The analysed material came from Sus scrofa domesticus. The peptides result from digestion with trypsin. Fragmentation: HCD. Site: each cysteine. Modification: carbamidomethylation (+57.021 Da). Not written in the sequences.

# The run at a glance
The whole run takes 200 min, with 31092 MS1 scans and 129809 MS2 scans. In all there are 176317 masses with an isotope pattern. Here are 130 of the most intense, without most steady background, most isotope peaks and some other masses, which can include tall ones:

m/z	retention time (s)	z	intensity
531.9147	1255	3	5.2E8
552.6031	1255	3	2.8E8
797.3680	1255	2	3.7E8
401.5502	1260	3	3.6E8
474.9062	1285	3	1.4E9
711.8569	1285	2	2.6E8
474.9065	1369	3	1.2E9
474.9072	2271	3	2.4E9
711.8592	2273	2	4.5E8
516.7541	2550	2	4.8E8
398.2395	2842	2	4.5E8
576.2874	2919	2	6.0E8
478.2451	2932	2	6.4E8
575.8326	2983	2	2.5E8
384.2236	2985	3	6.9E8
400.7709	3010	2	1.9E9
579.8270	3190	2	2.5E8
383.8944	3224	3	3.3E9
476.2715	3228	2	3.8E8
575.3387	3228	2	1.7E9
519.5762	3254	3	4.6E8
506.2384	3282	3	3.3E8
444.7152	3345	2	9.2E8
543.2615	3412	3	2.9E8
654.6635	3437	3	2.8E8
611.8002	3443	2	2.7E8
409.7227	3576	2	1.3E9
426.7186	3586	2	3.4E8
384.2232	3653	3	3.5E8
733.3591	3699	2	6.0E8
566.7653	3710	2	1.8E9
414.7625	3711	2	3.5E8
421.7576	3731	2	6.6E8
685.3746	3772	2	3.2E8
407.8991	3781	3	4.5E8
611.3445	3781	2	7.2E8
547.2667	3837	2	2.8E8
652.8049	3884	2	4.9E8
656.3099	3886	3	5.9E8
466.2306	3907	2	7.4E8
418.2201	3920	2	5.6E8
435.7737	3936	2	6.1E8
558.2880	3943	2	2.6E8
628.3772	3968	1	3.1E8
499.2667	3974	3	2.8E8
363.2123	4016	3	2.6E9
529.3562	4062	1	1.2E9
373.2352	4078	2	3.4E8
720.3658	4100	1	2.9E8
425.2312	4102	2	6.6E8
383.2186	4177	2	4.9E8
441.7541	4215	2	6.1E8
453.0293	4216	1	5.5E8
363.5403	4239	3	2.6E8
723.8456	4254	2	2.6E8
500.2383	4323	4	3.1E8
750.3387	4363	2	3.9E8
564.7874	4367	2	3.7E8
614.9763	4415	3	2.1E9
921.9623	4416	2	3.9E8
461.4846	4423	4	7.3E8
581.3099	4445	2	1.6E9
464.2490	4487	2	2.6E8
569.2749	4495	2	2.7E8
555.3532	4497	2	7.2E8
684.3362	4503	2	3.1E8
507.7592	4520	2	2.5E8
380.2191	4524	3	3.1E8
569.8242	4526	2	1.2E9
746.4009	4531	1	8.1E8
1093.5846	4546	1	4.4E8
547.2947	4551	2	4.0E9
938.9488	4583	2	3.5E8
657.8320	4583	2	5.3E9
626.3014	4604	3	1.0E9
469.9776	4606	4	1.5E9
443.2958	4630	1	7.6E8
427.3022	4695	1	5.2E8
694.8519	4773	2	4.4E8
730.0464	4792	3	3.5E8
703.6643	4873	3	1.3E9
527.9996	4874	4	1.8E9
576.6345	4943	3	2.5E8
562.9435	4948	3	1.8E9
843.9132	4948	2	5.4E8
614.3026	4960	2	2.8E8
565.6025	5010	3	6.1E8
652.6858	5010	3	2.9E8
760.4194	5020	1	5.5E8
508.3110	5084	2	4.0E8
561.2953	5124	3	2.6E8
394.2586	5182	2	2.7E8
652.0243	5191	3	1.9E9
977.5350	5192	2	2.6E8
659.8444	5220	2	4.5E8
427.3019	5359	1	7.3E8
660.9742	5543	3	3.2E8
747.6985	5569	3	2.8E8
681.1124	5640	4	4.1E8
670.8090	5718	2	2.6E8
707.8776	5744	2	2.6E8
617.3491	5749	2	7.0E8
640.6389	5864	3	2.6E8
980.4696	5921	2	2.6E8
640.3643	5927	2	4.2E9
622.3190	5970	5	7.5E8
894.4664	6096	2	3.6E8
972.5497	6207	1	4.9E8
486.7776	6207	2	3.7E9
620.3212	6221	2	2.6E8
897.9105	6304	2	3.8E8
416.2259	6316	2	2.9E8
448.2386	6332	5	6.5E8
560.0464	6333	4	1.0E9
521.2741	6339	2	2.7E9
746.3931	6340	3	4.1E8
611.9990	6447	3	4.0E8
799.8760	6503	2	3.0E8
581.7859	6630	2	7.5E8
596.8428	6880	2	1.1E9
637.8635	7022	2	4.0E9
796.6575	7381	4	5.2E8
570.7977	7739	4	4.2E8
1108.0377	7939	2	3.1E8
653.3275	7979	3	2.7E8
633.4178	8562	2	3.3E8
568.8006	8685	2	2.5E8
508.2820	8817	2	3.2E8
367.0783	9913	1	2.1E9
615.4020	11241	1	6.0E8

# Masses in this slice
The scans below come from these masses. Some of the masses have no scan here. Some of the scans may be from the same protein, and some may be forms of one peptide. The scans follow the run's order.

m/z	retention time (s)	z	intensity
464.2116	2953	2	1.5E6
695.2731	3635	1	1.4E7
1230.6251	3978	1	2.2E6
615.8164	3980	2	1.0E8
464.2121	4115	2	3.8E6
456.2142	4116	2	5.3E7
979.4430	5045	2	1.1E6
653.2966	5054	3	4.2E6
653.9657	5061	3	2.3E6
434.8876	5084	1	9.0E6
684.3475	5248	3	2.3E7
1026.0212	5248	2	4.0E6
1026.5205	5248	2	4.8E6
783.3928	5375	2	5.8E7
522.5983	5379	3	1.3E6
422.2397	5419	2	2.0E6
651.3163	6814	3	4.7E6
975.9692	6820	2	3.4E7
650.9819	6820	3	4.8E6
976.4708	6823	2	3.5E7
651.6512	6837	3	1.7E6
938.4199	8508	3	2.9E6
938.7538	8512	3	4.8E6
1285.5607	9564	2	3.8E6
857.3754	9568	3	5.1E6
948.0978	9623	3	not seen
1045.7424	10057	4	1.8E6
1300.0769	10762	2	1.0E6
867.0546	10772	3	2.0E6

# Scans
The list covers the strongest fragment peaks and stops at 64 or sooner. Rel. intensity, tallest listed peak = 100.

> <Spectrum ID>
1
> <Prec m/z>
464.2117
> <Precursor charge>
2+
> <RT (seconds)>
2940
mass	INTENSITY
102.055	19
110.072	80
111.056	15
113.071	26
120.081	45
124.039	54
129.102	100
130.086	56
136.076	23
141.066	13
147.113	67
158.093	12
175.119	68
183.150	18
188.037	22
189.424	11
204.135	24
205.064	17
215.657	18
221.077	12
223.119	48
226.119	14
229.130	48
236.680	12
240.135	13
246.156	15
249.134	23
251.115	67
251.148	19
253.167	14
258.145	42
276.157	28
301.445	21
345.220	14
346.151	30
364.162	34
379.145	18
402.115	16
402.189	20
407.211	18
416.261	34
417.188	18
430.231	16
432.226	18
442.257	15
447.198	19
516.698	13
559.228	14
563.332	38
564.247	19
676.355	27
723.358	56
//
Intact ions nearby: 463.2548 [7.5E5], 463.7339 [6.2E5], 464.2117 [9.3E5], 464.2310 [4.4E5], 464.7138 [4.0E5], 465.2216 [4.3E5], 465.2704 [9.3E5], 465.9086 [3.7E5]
Ion assignments: 175.119 is y(1), 246.156 is y(2), 345.220 is y(3), 416.261 is y(4), 563.332 is y(5), 723.358 is y(6), 205.064 is b(2), 158.093 is y(1)-NH3, 229.130 is y(2)-NH3, 141.066 is b(2)-CH4SO, 379.145 is int CFA, 120.081 is F immonium
Possible sequences:
- GM(+15.99)CFAVAR (99%)
Protein: Indolethylamine N-methyltransferase (A0A480ZLY1)

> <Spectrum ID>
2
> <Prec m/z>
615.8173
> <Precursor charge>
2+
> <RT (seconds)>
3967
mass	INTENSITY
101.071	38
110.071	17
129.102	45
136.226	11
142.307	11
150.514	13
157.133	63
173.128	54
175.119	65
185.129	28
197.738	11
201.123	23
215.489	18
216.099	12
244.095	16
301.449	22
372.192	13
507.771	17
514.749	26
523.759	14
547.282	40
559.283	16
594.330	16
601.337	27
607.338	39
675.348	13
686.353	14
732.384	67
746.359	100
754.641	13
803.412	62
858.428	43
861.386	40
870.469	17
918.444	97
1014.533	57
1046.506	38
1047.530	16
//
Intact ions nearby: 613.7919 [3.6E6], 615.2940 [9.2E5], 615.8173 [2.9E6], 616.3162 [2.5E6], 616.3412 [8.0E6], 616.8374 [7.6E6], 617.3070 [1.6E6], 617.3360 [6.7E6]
Ion assignments: 175.119 is y(1), 732.384 is y(6), 803.412 is y(7), 918.444 is y(8), 1046.506 is y(9), 523.759 is y(9)(2+), 185.129 is b(2), 514.749 is y(9)-H2O(2+), 157.133 is a(2), 244.095 is int DAG, 101.071 is Q immonium
Possible sequences:
- ALQDAGCQVLR (99%)
Protein: Indolethylamine N-methyltransferase (A0A480ZLY1)

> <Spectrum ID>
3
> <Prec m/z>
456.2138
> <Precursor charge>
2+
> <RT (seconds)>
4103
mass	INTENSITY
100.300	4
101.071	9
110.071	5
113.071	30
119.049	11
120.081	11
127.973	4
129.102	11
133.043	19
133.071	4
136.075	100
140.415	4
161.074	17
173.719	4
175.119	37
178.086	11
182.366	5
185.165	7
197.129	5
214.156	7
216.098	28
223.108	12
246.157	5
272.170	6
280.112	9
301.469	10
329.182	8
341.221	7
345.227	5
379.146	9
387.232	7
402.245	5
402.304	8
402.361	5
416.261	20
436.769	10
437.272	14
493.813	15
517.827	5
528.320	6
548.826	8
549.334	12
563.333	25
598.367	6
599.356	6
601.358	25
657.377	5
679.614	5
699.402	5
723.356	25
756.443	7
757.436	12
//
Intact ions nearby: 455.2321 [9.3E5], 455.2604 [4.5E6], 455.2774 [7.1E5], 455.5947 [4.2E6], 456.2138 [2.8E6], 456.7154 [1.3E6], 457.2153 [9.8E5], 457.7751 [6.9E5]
Compared with scan 1, this peptide measures about 16.00 Da lighter. Shared peaks include that scan's y(1), y(2), y(3), y(4), y(5) and y(6).
Ion assignments: 175.119 is y(1), 246.157 is y(2), 345.227 is y(3), 416.261 is y(4), 563.333 is y(5), 723.356 is y(6), 161.074 is a(2), 379.146 is int CFA, 120.081 is F immonium, 133.043 is C(cam) immonium
Possible sequences:
- GMCFAVAR (99%)
Protein: Indolethylamine N-methyltransferase (A0A480ZLY1)

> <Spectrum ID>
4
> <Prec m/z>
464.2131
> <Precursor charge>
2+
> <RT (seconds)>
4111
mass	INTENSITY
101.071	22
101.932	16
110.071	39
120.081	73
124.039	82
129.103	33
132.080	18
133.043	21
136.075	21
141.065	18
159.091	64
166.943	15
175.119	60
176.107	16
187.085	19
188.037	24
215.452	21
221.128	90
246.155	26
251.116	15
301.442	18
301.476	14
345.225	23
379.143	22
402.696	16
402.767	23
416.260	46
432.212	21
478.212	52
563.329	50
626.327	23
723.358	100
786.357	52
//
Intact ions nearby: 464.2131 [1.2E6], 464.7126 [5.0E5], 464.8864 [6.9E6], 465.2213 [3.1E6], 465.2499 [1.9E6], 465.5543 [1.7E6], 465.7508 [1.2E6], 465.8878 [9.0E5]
Same precursor as scan 1, but 20 min later. Recurring here: scan 1's y(1), y(2), y(3), y(4), y(5) and y(6).
Ion assignments: 175.119 is y(1), 246.155 is y(2), 345.225 is y(3), 416.260 is y(4), 563.329 is y(5), 723.358 is y(6), 141.065 is b(2)-CH4SO, 432.212 is prec-CH4SO(2+), 379.143 is int CFA, 478.212 is int CFAV, 120.081 is F immonium, 133.043 is C(cam) immonium
Possible sequences:
- GM(+15.99)CFAVAR (99%)
Protein: Indolethylamine N-methyltransferase (A0A480ZLY1)

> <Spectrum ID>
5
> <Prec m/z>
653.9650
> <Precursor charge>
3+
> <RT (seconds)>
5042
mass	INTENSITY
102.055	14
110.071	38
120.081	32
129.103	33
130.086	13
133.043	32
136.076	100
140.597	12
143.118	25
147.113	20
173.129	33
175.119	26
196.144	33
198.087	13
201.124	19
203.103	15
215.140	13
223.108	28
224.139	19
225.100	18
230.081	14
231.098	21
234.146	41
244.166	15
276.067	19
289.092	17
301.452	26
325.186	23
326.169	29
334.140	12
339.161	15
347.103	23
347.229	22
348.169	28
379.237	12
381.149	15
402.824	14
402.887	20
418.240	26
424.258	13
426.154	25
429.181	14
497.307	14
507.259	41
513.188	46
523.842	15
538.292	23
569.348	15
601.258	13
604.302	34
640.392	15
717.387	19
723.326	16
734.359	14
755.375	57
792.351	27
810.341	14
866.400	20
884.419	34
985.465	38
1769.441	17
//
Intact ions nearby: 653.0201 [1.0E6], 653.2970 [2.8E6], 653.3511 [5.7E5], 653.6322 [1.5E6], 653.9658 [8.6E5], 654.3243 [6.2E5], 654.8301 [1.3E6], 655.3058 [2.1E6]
Ion assignments: 147.113 is y(1), 234.146 is y(2), 347.229 is y(3), 507.259 is y(4), 755.375 is y(6), 884.419 is y(7), 985.465 is y(8), 426.154 is b(3), 513.188 is b(4), 723.326 is b(6), 129.103 is y(1)-H2O, 130.086 is y(1)-NH3, 866.400 is y(7)-H2O, 792.351 is b(7)-H2O, 133.043 is a(1), 173.129 is int IS-CO, 201.124 is int IS, 203.103 is int TE-CO, 225.100 is int HS, 231.098 is int TE, 102.055 is E immonium, 110.071 is H immonium, 120.081 is F immonium, 136.076 is Y immonium
Possible sequences:
- CQHSPISYTETFCISK at M+2 (99%)
Protein: Indolethylamine N-methyltransferase (A0A480ZLY1)

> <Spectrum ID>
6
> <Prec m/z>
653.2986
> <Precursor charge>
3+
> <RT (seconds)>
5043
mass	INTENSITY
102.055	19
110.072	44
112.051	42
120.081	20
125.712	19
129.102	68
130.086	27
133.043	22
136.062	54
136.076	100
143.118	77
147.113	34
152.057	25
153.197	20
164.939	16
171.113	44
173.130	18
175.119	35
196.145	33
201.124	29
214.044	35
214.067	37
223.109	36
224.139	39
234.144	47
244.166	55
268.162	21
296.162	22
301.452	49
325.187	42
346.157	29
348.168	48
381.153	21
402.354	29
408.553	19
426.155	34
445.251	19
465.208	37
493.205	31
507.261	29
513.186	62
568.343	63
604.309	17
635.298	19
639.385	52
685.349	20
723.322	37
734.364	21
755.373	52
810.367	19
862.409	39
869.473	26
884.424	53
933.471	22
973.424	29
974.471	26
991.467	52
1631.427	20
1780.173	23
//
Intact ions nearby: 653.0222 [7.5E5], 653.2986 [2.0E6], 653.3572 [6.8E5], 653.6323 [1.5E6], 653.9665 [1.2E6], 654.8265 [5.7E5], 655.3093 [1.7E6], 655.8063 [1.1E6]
Ion assignments: 147.113 is y(1), 234.144 is y(2), 507.261 is y(4), 755.373 is y(6), 884.424 is y(7), 426.155 is b(3), 513.186 is b(4), 723.322 is b(6), 810.367 is b(7), 973.424 is b(8), 129.102 is y(1)-H2O, 130.086 is y(1)-NH3, 133.043 is a(1), 102.055 is E immonium, 110.072 is H immonium, 120.081 is F immonium, 136.076 is Y immonium
Possible sequences:
- CQHSPISYTETFCISK (99%)
Protein: Indolethylamine N-methyltransferase (A0A480ZLY1)

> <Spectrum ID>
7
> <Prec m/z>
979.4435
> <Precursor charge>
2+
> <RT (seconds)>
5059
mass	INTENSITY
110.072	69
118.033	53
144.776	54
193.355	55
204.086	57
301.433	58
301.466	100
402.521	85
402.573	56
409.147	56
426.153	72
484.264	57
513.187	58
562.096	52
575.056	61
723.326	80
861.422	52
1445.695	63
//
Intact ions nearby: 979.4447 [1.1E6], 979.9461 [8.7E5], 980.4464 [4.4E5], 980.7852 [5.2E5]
Same neutral mass as scan 6, at another charge and at about the same time. Recurring here: scan 6's b(3), b(4) and b(6).
Ion assignments: 1445.695 is y(12), 426.153 is b(3), 513.187 is b(4), 723.326 is b(6), 110.072 is H immonium
Possible sequences:
- CQHSPISYTETFCISK (60%)
Protein: Indolethylamine N-methyltransferase (A0A480ZLY1), if the peptide is right

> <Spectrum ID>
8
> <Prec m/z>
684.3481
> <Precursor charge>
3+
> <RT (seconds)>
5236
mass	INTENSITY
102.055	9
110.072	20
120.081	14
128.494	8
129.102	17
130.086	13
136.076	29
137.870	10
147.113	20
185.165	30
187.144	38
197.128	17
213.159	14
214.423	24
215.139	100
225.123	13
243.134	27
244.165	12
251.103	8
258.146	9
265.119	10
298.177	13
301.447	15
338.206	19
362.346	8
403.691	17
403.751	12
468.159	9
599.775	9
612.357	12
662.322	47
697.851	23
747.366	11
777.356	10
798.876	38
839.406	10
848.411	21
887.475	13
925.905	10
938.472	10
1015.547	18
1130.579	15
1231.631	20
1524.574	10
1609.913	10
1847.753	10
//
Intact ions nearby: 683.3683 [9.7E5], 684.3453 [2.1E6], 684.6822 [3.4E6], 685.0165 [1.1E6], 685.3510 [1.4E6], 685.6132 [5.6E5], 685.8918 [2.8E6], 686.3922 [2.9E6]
Ion assignments: 147.113 is y(1), 1015.547 is y(8), 1130.579 is y(9), 1231.631 is y(10), 697.851 is y(11)(2+), 798.876 is y(13)(2+), 848.411 is y(14)(2+), 243.134 is b(2), 129.102 is y(1)-H2O, 130.086 is y(1)-NH3, 258.146 is y(2)-H2O, 839.406 is y(14)-H2O(2+), 225.123 is b(2)-H2O, 338.206 is b(3)-H2O, 102.055 is a(1), 215.139 is a(2), 185.165 is int IV-CO, 213.159 is int IV, 265.119 is int YT, 136.076 is Y immonium
Possible sequences:
- EIIVSDYTDQNLREVEK (99%)
Protein: Indolethylamine N-methyltransferase (A0A480ZLY1)

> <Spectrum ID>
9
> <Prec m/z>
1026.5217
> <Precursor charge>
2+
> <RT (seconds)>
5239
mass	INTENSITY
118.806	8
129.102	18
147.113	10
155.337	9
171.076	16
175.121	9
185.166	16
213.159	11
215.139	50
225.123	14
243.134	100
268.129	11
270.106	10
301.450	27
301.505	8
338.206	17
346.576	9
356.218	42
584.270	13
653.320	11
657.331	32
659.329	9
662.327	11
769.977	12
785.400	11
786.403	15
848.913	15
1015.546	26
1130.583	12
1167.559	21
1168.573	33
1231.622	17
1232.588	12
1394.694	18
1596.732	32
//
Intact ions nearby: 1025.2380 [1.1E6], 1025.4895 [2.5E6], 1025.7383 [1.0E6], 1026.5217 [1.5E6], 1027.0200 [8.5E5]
Ion assignments: 147.113 is y(1), 1015.546 is y(8), 1130.583 is y(9), 1231.622 is y(10), 1394.694 is y(11), 1596.732 is y(13), 243.134 is b(2), 356.218 is b(3), 129.102 is y(1)-H2O, 225.123 is b(2)-H2O, 338.206 is b(3)-H2O, 215.139 is a(2), 185.166 is int IV-CO, 213.159 is int IV
Possible sequences:
- EIIVSDYTDQNLREVEK at M+1 (99%)
Protein: Indolethylamine N-methyltransferase (A0A480ZLY1)

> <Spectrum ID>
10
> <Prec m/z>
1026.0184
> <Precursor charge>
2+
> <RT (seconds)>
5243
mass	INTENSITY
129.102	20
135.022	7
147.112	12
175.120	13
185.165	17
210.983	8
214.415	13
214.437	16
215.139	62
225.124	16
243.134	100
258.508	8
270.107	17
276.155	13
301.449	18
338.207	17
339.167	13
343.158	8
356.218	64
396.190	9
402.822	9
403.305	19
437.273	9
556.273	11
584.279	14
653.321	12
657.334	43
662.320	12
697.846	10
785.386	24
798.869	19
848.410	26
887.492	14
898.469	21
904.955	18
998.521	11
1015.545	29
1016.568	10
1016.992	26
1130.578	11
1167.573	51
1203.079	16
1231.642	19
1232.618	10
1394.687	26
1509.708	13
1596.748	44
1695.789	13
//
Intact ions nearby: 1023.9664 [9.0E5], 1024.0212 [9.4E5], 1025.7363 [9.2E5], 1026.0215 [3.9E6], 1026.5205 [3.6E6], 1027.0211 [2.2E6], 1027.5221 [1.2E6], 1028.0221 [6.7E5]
The same neutral mass as scan 8, at another charge and at about the same time. Recurring here: scan 8's b(2), y(1), y(8), y(9), y(10), y(11)(2+), y(13)(2+) and y(14)(2+).
Ion assignments: 147.112 is y(1), 276.155 is y(2), 887.492 is y(7), 1015.545 is y(8), 1130.578 is y(9), 1231.642 is y(10), 1394.687 is y(11), 697.846 is y(11)(2+), 1509.708 is y(12), 1596.748 is y(13), 798.869 is y(13)(2+), 848.410 is y(14)(2+), 904.955 is y(15)(2+), 243.134 is b(2), 356.218 is b(3), 657.334 is b(6), 129.102 is y(1)-H2O, 998.521 is y(8)-NH3, 225.124 is b(2)-H2O, 338.207 is b(3)-H2O, 437.273 is b(4)-H2O, 215.139 is a(2)
Possible sequences:
- EIIVSDYTDQNLREVEK (99%)
Protein: Indolethylamine N-methyltransferase (A0A480ZLY1)

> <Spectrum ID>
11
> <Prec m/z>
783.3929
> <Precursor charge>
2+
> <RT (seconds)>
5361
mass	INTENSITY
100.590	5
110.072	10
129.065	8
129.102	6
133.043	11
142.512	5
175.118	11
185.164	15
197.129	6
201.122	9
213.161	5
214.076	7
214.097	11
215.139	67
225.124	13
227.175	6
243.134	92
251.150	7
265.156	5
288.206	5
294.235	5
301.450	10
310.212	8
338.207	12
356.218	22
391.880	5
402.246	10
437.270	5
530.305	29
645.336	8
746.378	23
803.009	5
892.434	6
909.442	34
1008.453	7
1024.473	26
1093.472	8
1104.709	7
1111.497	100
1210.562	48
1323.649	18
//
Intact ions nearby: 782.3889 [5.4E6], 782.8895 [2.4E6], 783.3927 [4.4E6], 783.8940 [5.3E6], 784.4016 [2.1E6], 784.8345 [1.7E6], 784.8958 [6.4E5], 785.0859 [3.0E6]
Compared with scan 10, the neutral mass is about 485.25 Da lighter. Recurring here: scan 10's b(2) and b(3). Shifted by that mass: scan 10's y(7) to 402.246 (y(3) here), y(8) to 530.305 (y(4) here), y(9) to 645.336 (y(5) here), y(10) to 746.378 (y(6) here), y(11) to 909.442 (y(7) here).
Ion assignments: 175.118 is y(1), 288.206 is y(2), 402.246 is y(3), 530.305 is y(4), 645.336 is y(5), 746.378 is y(6), 909.442 is y(7), 1024.473 is y(8), 1111.497 is y(9), 1210.562 is y(10), 1323.649 is y(11), 243.134 is b(2), 356.218 is b(3), 1093.472 is y(9)-H2O, 225.124 is b(2)-H2O, 338.207 is b(3)-H2O, 437.270 is b(4)-H2O, 215.139 is a(2), 185.164 is int IV-CO, 213.161 is int IV, 227.175 is int II
Possible sequences:
- EIIVSDYTDQNLR (99%)
Protein: Indolethylamine N-methyltransferase (A0A480ZLY1)

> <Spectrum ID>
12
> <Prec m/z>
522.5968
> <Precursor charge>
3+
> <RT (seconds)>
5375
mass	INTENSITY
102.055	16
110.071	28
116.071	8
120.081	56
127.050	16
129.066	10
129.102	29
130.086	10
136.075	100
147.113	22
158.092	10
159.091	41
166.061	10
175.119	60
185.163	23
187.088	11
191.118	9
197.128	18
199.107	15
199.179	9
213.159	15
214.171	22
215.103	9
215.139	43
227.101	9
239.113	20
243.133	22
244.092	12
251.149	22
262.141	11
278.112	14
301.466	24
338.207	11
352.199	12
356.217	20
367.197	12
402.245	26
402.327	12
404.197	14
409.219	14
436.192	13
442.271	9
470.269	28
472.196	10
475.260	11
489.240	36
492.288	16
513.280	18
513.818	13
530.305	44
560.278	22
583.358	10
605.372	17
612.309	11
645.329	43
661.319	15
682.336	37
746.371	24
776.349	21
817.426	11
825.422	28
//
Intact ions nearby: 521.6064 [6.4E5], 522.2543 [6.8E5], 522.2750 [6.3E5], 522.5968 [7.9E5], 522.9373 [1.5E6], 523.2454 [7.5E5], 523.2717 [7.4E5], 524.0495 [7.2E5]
Same neutral mass as scan 11, at another charge and at about the same time. Shared peaks include that scan's b(2), b(3), y(1), y(3), y(4), y(5) and y(6).
Ion assignments: 175.119 is y(1), 402.245 is y(3), 530.305 is y(4), 645.329 is y(5), 746.371 is y(6), 404.197 is y(10)(3+), 243.133 is b(2), 356.217 is b(3), 158.092 is y(1)-NH3, 513.280 is y(4)-NH3, 338.207 is b(3)-H2O, 102.055 is a(1), 215.139 is a(2), 136.075 is Y immonium
Possible sequences:
- EIIVSDYTDQNLR (99%)
Protein: Indolethylamine N-methyltransferase (A0A480ZLY1)
Likely co-fragmented peptide: IHLQLWDTAGQER [z=3] - 251.149 is b(2), 489.240 is y(4), 492.288 is b(4), 560.278 is y(5), 605.372 is b(5), 776.349 is y(7)

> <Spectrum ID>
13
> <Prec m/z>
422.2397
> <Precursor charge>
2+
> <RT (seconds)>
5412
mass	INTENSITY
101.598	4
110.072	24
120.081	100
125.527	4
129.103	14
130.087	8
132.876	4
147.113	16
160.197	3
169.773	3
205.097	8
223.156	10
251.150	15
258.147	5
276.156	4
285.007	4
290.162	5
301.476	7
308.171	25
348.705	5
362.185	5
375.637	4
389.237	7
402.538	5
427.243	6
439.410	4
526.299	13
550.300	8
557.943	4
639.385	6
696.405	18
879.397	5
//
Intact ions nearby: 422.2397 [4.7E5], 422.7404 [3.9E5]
Ion assignments: 147.113 is y(1), 276.156 is y(2), 389.237 is y(3), 526.299 is y(4), 639.385 is y(5), 696.405 is y(6), 348.705 is y(6)(2+), 205.097 is b(2), 129.103 is y(1)-H2O, 130.087 is y(1)-NH3, 258.147 is y(2)-H2O, 223.156 is int LH-CO, 251.150 is int LH, 308.171 is int GLH, 110.072 is H immonium, 120.081 is F immonium
Possible sequences:
- FGLHLEK (99%)
Protein: Indolethylamine N-methyltransferase (A0A480ZLY1)

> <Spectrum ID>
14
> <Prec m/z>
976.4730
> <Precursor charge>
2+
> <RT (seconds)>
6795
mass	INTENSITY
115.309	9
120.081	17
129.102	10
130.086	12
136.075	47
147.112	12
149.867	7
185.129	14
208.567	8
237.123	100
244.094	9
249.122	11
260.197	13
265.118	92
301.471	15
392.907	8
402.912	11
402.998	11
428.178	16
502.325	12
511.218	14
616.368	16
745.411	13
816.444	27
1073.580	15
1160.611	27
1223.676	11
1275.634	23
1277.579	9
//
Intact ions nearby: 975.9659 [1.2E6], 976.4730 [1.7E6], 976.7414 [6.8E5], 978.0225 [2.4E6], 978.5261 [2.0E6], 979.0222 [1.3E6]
Ion assignments: 147.112 is y(1), 260.197 is y(2), 502.325 is y(4), 616.368 is y(5), 745.411 is y(6), 816.444 is y(7), 1073.580 is y(10), 1160.611 is y(11), 1275.634 is y(12), 265.118 is b(2), 428.178 is b(3), 129.102 is y(1)-H2O, 130.086 is y(1)-NH3, 511.218 is b(4)-H2O, 237.123 is a(2), 244.094 is int EN, 249.122 is int TF, 120.081 is F immonium, 136.075 is Y immonium
Possible sequences:
- TYYTFDSGTVAENEILK at M+1 (99%)
Protein: Indolethylamine N-methyltransferase (A0A480ZLY1)

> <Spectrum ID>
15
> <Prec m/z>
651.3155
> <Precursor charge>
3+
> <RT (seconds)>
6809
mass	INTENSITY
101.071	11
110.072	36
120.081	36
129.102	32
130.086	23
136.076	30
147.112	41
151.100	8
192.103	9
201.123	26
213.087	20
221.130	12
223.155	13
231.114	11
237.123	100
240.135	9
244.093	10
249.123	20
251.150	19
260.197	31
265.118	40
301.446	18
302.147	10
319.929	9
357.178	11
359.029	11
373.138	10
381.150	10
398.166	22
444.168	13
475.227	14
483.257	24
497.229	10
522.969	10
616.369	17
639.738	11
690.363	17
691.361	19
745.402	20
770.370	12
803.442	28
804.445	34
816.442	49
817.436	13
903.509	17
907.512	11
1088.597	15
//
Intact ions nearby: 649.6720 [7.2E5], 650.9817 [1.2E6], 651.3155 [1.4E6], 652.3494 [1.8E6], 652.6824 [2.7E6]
Ion assignments: 147.112 is y(1), 260.197 is y(2), 616.369 is y(5), 745.402 is y(6), 816.442 is y(7), 265.118 is b(2), 129.102 is y(1)-H2O, 130.086 is y(1)-NH3, 237.123 is a(2), 357.178 is int NEI, 373.138 is int ENE, 444.168 is int AENE, 120.081 is F immonium, 136.076 is Y immonium
Possible sequences:
- TYYTFDSGTVAENEILK at M+1 (90%)
Protein: Indolethylamine N-methyltransferase (A0A480ZLY1)

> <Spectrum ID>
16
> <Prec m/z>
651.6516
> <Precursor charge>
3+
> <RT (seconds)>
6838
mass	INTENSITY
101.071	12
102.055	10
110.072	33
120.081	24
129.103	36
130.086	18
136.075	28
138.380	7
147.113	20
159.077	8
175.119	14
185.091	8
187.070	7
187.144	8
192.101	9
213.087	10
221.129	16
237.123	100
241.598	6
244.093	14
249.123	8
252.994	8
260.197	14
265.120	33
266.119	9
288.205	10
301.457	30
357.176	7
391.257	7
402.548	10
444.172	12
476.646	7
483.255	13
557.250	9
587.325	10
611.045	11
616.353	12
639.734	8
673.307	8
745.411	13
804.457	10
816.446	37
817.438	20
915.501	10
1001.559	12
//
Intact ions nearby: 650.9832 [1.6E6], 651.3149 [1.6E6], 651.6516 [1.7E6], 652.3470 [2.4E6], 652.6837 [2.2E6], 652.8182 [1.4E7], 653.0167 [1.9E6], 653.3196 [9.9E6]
Ion assignments: 147.113 is y(1), 260.197 is y(2), 187.144 is y(3)(2+), 745.411 is y(6), 816.446 is y(7), 265.120 is b(2), 129.103 is y(1)-H2O, 130.086 is y(1)-NH3, 237.123 is a(2), 159.077 is int GT, 221.129 is int TF-CO, 244.093 is int EN, 249.123 is int TF, 357.176 is int NEI, 444.172 is int AENE, 102.055 is E immonium, 120.081 is F immonium, 136.075 is Y immonium
Possible sequences:
- TYYTFDSGTVAENEILK at M+2 (90%)
Protein: Indolethylamine N-methyltransferase (A0A480ZLY1)

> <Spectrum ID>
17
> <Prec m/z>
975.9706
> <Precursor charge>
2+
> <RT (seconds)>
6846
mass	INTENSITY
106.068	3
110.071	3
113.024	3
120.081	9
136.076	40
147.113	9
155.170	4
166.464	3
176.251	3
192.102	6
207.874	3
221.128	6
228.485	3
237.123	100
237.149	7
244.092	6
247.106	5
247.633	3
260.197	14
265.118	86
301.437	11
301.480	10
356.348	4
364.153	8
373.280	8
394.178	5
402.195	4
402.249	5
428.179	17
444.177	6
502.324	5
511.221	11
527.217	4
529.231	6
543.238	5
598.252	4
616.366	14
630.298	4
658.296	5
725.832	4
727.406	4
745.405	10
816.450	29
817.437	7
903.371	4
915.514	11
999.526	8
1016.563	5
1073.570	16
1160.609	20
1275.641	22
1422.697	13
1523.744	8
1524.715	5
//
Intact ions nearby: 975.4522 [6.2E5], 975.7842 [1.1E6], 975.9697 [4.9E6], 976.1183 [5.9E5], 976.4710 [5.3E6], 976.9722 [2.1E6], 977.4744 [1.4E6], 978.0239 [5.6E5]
Ion assignments: 147.113 is y(1), 260.197 is y(2), 373.280 is y(3), 502.324 is y(4), 616.366 is y(5), 745.405 is y(6), 816.450 is y(7), 915.514 is y(8), 1016.563 is y(9), 1073.570 is y(10), 1160.609 is y(11), 1275.641 is y(12), 1422.697 is y(13), 1523.744 is y(14), 265.118 is b(2), 428.179 is b(3), 529.231 is b(4), 727.406 is y(6)-H2O, 999.526 is y(9)-NH3, 247.106 is b(2)-H2O, 511.221 is b(4)-H2O, 658.296 is b(5)-H2O, 237.123 is a(2), 244.092 is int EN, 527.217 is int YTFD, 120.081 is F immonium, 136.076 is Y immonium
Possible sequences:
- TYYTFDSGTVAENEILK (99%)
Protein: Indolethylamine N-methyltransferase (A0A480ZLY1)

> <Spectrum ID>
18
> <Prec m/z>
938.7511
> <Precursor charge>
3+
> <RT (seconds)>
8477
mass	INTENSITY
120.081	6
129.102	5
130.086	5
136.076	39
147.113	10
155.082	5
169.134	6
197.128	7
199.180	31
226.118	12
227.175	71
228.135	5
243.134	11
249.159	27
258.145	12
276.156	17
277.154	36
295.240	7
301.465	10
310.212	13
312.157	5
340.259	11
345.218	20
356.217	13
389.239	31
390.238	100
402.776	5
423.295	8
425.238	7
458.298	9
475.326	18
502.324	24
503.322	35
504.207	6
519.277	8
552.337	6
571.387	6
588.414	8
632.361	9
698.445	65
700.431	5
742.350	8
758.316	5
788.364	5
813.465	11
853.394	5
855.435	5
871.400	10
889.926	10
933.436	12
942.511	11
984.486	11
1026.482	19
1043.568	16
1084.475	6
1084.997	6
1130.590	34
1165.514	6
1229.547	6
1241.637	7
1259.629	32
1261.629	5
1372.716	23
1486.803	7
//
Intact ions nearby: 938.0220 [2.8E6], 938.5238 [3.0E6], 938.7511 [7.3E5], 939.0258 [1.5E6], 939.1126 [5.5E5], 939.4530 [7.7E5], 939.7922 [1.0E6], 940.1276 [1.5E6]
Ion assignments: 889.926 is y(15)(2+), 933.436 is y(16)(2+), 1026.482 is y(17)(2+), 1165.514 is y(19)(2+), 1229.547 is y(21)(2+), 136.076 is Y immonium
Possible sequences:
- EEPGAYDWSPAVQYVCELEGDRSR at M+1 (60%)
Protein: Indolethylamine N-methyltransferase (A0A480ZLY1), if the peptide is right

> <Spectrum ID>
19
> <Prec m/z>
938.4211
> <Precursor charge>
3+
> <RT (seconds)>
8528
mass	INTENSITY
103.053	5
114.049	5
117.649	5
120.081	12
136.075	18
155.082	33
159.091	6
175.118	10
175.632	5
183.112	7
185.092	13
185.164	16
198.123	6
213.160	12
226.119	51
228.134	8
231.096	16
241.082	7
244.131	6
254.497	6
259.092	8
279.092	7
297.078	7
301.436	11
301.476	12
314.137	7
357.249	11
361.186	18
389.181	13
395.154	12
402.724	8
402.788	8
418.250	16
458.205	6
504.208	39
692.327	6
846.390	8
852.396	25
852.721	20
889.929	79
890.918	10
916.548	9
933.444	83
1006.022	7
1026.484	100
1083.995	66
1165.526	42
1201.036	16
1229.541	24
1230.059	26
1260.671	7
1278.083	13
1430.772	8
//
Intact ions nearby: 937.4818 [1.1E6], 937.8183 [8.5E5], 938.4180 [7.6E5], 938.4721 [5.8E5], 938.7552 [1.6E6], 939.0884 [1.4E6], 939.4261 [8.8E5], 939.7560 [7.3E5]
Ion assignments: 175.118 is y(1), 418.250 is y(3), 692.327 is y(11)(2+), 889.929 is y(15)(2+), 933.444 is y(16)(2+), 1026.484 is y(17)(2+), 1083.995 is y(18)(2+), 1165.526 is y(19)(2+), 1201.036 is y(20)(2+), 1229.541 is y(21)(2+), 1278.083 is y(22)(2+), 852.396 is y(22)(3+), 259.092 is b(2), 241.082 is b(2)-H2O, 395.154 is b(4)-H2O, 231.096 is a(2), 155.082 is int PG, 185.092 is int SP, 226.119 is int PGA, 228.134 is int VQ, 389.181 is int PGAY, 504.208 is int PGAYD, 136.075 is Y immonium, 159.091 is W immonium
Possible sequences:
- EEPGAYDWSPAVQYVCELEGDRSR (90%)
Protein: Indolethylamine N-methyltransferase (A0A480ZLY1)

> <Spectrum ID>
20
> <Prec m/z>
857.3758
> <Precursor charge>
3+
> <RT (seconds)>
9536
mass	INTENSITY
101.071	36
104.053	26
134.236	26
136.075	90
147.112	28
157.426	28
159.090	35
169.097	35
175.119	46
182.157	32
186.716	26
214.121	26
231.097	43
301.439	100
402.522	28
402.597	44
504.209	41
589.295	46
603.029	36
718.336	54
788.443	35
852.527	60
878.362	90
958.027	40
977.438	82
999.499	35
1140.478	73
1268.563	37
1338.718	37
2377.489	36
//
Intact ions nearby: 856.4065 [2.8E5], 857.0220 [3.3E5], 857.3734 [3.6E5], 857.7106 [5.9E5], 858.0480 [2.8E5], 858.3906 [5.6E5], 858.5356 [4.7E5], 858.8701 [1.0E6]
Ion assignments: 175.119 is y(1), 589.295 is y(5), 718.336 is y(6), 878.362 is y(7), 977.438 is y(8), 1268.563 is y(10), 231.097 is a(2), 169.097 is int PA, 504.209 is int PGAYD, 101.071 is Q immonium, 136.075 is Y immonium, 159.090 is W immonium
Possible sequences:
- EEPGAYDWSPAVQYVCELEGDR (90%)
Protein: Indolethylamine N-methyltransferase (A0A480ZLY1)

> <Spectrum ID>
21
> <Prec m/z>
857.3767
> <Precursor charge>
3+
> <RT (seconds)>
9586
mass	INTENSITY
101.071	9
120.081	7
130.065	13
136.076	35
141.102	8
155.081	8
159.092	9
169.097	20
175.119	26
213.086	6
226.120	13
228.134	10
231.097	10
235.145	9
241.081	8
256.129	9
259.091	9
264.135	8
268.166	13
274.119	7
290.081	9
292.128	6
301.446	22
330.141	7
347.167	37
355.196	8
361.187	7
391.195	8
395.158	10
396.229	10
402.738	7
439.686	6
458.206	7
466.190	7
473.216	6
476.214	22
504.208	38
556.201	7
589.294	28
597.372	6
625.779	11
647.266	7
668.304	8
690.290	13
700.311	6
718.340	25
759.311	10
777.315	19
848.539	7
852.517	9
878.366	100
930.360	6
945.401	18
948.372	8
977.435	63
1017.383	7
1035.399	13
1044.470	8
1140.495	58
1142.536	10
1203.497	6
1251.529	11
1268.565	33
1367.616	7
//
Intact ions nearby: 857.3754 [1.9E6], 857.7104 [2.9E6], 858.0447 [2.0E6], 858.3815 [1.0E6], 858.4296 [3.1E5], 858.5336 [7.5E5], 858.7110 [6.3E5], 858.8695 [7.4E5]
The same precursor as scan 20. Shared peaks include scan 20's y(1), y(5), y(6), y(7), y(8) and y(10).
Ion assignments: 175.119 is y(1), 347.167 is y(3), 476.214 is y(4), 589.294 is y(5), 718.340 is y(6), 878.366 is y(7), 439.686 is y(7)(2+), 977.435 is y(8), 1140.495 is y(9), 1268.565 is y(10), 1367.616 is y(11), 259.091 is b(2), 647.266 is b(6), 948.372 is b(8), 1035.399 is b(9), 1203.497 is b(11), 330.141 is y(3)-NH3, 458.206 is y(4)-H2O, 1251.529 is y(10)-NH3, 625.779 is y(10)-H2O(2+), 241.081 is b(2)-H2O, 395.158 is b(4)-H2O, 466.190 is b(5)-H2O, 930.360 is b(8)-H2O, 1017.383 is b(9)-H2O, 231.097 is a(2), 141.102 is int PA-CO, 155.081 is int PG, 169.097 is int PA, 226.120 is int PGA, 228.134 is int VQ, 256.129 is int SPA, 264.135 is int QY-CO, 268.166 is int PAV, 274.119 is int WS, 290.081 is int CE, 292.128 is int QY, 355.196 is int SPAV, 391.195 is int VQY, 504.208 is int PGAYD, 690.290 is int PGAYDW, 101.071 is Q immonium, 136.076 is Y immonium, 159.092 is W immonium
Possible sequences:
- EEPGAYDWSPAVQYVCELEGDR (99%)
Protein: Indolethylamine N-methyltransferase (A0A480ZLY1)

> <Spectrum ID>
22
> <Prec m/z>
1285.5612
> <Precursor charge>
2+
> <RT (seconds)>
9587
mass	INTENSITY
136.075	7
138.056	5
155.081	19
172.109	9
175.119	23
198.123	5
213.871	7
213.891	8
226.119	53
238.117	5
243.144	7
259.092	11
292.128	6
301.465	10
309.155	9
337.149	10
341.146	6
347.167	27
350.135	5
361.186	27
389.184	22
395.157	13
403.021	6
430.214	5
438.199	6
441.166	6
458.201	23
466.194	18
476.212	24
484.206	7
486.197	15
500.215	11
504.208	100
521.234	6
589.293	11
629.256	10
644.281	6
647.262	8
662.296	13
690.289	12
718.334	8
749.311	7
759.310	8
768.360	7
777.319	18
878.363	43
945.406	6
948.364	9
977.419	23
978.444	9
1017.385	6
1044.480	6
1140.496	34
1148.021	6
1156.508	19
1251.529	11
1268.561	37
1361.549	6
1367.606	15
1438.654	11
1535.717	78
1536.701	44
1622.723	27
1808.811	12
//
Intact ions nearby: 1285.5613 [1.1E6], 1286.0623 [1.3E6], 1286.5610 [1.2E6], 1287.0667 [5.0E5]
Same neutral mass as scan 21, at another charge and at about the same time. The peaks in common include scan 21's y(4), y(5), y(6), y(7), y(8), y(9), y(10) and y(11).
Ion assignments: 175.119 is y(1), 347.167 is y(3), 476.212 is y(4), 589.293 is y(5), 718.334 is y(6), 878.363 is y(7), 977.419 is y(8), 1140.496 is y(9), 1268.561 is y(10), 1367.606 is y(11), 1438.654 is y(12), 1535.717 is y(13), 768.360 is y(13)(2+), 1622.723 is y(14), 1808.811 is y(15), 1156.508 is y(20)(2+), 259.092 is b(2), 484.206 is b(5), 647.262 is b(6), 948.364 is b(8), 458.201 is y(4)-H2O, 1251.529 is y(10)-NH3, 1148.021 is y(20)-NH3(2+), 395.157 is b(4)-H2O, 466.194 is b(5)-H2O, 629.256 is b(6)-H2O, 1017.385 is b(9)-H2O, 155.081 is int PG, 226.119 is int PGA, 292.128 is int QY, 350.135 is int AYD, 389.184 is int PGAY, 486.197 is int DWSP, 504.208 is int PGAYD, 690.289 is int PGAYDW, 136.075 is Y immonium
Possible sequences:
- EEPGAYDWSPAVQYVCELEGDR (99%)
Protein: Indolethylamine N-methyltransferase (A0A480ZLY1)

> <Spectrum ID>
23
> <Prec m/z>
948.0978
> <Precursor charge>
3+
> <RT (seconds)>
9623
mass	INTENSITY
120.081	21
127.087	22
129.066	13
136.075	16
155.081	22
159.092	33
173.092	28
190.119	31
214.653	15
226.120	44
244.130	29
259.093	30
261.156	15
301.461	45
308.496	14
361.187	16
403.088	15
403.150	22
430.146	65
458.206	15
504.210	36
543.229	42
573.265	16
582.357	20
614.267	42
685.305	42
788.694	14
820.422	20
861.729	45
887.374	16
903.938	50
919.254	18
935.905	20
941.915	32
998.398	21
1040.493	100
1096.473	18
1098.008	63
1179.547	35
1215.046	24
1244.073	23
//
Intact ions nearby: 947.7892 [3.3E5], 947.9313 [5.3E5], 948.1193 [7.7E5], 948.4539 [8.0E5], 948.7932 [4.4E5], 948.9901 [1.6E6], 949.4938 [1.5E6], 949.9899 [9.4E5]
Ion assignments: 903.938 is y(15)(2+), 1040.493 is y(17)(2+), 1098.008 is y(18)(2+), 1179.547 is y(19)(2+), 1215.046 is y(20)(2+), 861.729 is y(22)(3+), 259.093 is b(2), 573.265 is y(5)-NH3, 504.210 is int PGAYD, 136.075 is Y immonium, 159.092 is W immonium
Possible sequences:
- EEPGAYDWSPVVQYVCELEGDRSR at M+1 (90%)
Protein: a variant or close relative of Indolethylamine N-methyltransferase (A0A480ZLY1)

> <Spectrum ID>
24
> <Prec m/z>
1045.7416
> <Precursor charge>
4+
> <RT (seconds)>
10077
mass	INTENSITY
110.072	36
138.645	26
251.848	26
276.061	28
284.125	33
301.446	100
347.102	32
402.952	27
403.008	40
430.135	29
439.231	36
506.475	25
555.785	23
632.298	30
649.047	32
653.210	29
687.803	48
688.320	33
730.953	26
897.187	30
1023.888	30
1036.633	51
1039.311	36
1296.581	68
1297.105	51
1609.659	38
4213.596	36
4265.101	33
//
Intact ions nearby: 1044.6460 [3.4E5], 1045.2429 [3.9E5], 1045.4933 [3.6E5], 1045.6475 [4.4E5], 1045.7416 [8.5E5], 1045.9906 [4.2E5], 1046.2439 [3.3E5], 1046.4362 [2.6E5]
Ion assignments: 439.231 is y(3), 1609.659 is y(13), 1296.581 is y(22)(2+), 276.061 is b(2), 347.102 is b(3), 687.803 is b(13)(2+), 430.135 is b(4)-H2O, 110.072 is H immonium
Possible sequences:
- CDATEPHPLGPAQVLPADCVLTLLALECACHDVDTYR at M+2 (60%)
Protein: Indolethylamine N-methyltransferase (A0A480ZLY1), if the peptide is right

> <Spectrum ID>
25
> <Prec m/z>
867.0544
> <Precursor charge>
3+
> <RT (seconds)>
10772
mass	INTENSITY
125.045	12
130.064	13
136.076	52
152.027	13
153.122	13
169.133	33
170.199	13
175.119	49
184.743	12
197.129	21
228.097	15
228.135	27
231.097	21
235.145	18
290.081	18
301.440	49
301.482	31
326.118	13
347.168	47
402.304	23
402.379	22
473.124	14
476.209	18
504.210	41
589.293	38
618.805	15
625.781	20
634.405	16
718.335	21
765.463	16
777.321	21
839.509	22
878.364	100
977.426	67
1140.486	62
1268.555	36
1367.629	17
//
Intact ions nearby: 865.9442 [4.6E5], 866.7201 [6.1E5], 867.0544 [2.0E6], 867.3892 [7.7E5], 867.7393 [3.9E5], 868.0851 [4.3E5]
Ion assignments: 175.119 is y(1), 347.168 is y(3), 476.209 is y(4), 589.293 is y(5), 718.335 is y(6), 878.364 is y(7), 977.426 is y(8), 1140.486 is y(9), 1268.555 is y(10), 1367.629 is y(11), 625.781 is y(10)-H2O(2+), 231.097 is a(2), 169.133 is int PV-CO, 197.129 is int PV, 228.135 is int VQ, 290.081 is int CE, 504.210 is int PGAYD, 136.076 is Y immonium
Possible sequences:
- EEPGAYDWSPVVQYVCELEGDR at M+1 (90%)
Protein: a variant or close relative of Indolethylamine N-methyltransferase (A0A480ZLY1)

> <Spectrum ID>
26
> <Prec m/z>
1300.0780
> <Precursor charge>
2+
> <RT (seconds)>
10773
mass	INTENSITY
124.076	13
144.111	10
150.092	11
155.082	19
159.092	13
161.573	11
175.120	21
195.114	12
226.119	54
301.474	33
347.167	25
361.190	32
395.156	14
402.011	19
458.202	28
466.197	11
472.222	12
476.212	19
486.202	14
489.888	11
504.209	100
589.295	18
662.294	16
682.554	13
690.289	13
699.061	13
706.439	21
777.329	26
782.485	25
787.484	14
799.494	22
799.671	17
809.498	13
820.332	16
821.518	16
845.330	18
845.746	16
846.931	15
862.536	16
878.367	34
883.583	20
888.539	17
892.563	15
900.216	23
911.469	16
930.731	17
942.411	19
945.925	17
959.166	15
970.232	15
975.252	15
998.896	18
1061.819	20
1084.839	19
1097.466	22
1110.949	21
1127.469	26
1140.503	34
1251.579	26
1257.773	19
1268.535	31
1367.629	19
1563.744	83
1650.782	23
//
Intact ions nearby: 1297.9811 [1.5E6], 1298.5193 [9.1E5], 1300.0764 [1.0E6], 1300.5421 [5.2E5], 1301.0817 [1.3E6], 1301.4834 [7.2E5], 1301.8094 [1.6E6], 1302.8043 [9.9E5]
Ion assignments: 175.120 is y(1), 347.167 is y(3), 476.212 is y(4), 589.295 is y(5), 878.367 is y(7), 1140.503 is y(9), 1367.629 is y(11), 1563.744 is y(13), 1650.782 is y(14), 458.202 is y(4)-H2O, 395.156 is b(4)-H2O, 466.197 is b(5)-H2O, 226.119 is int PGA, 486.202 is int DWSP, 504.209 is int PGAYD, 690.289 is int PGAYDW, 159.092 is W immonium
Possible sequences:
- EEPGAYDWSPVVQYVCELEGDR at M+1 (90%)
Protein: a variant or close relative of Indolethylamine N-methyltransferase (A0A480ZLY1)

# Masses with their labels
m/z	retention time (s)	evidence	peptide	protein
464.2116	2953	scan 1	GM(+15.99)CFAVAR	Indolethylamine N-methyltransferase (A0A480ZLY1)
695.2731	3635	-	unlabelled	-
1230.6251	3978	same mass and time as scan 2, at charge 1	ALQDAGCQVLR	Indolethylamine N-methyltransferase (A0A480ZLY1)
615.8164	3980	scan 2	ALQDAGCQVLR	Indolethylamine N-methyltransferase (A0A480ZLY1)
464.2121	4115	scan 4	GM(+15.99)CFAVAR	Indolethylamine N-methyltransferase (A0A480ZLY1)
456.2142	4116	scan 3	GMCFAVAR	Indolethylamine N-methyltransferase (A0A480ZLY1)
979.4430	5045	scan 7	CQHSPISYTETFCISK (uncertain)	Indolethylamine N-methyltransferase (A0A480ZLY1), if the peptide is right
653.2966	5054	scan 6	CQHSPISYTETFCISK	Indolethylamine N-methyltransferase (A0A480ZLY1)
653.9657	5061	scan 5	CQHSPISYTETFCISK at M+2	Indolethylamine N-methyltransferase (A0A480ZLY1)
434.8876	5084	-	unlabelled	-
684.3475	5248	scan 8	EIIVSDYTDQNLREVEK	Indolethylamine N-methyltransferase (A0A480ZLY1)
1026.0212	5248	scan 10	EIIVSDYTDQNLREVEK	Indolethylamine N-methyltransferase (A0A480ZLY1)
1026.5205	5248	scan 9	EIIVSDYTDQNLREVEK at M+1	Indolethylamine N-methyltransferase (A0A480ZLY1)
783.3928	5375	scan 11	EIIVSDYTDQNLR	Indolethylamine N-methyltransferase (A0A480ZLY1)
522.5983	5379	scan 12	EIIVSDYTDQNLR	Indolethylamine N-methyltransferase (A0A480ZLY1)
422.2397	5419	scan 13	FGLHLEK	Indolethylamine N-methyltransferase (A0A480ZLY1)
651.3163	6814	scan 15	TYYTFDSGTVAENEILK at M+1	Indolethylamine N-methyltransferase (A0A480ZLY1)
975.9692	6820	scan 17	TYYTFDSGTVAENEILK	Indolethylamine N-methyltransferase (A0A480ZLY1)
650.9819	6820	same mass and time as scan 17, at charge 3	TYYTFDSGTVAENEILK	Indolethylamine N-methyltransferase (A0A480ZLY1)
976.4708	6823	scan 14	TYYTFDSGTVAENEILK at M+1	Indolethylamine N-methyltransferase (A0A480ZLY1)
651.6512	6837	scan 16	TYYTFDSGTVAENEILK at M+2	Indolethylamine N-methyltransferase (A0A480ZLY1)
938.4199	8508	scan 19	EEPGAYDWSPAVQYVCELEGDRSR	Indolethylamine N-methyltransferase (A0A480ZLY1)
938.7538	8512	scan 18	EEPGAYDWSPAVQYVCELEGDRSR at M+1 (uncertain)	Indolethylamine N-methyltransferase (A0A480ZLY1), if the peptide is right
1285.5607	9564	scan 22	EEPGAYDWSPAVQYVCELEGDR	Indolethylamine N-methyltransferase (A0A480ZLY1)
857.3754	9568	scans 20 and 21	EEPGAYDWSPAVQYVCELEGDR	Indolethylamine N-methyltransferase (A0A480ZLY1)
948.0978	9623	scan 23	EEPGAYDWSPVVQYVCELEGDRSR at M+1	a variant or close relative of Indolethylamine N-methyltransferase (A0A480ZLY1)
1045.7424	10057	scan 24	CDATEPHPLGPAQVLPADCVLTLLALECACHDVDTYR at M+2 (uncertain)	Indolethylamine N-methyltransferase (A0A480ZLY1), if the peptide is right
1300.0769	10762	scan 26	EEPGAYDWSPVVQYVCELEGDR at M+1	a variant or close relative of Indolethylamine N-methyltransferase (A0A480ZLY1)
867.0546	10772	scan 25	EEPGAYDWSPVVQYVCELEGDR at M+1	a variant or close relative of Indolethylamine N-methyltransferase (A0A480ZLY1)

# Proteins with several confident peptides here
- Scans 1, 2, 3, 4, 5, 6, 8, 9, 10, 11, 12, 13, 14, 15, 16, 17, 19, 20, 21, 22, 23, 25 and 26: 11 peptides of Indolethylamine N-methyltransferase (A0A480ZLY1) or of its close relatives. Scans 7, 18 and 24 may belong here too.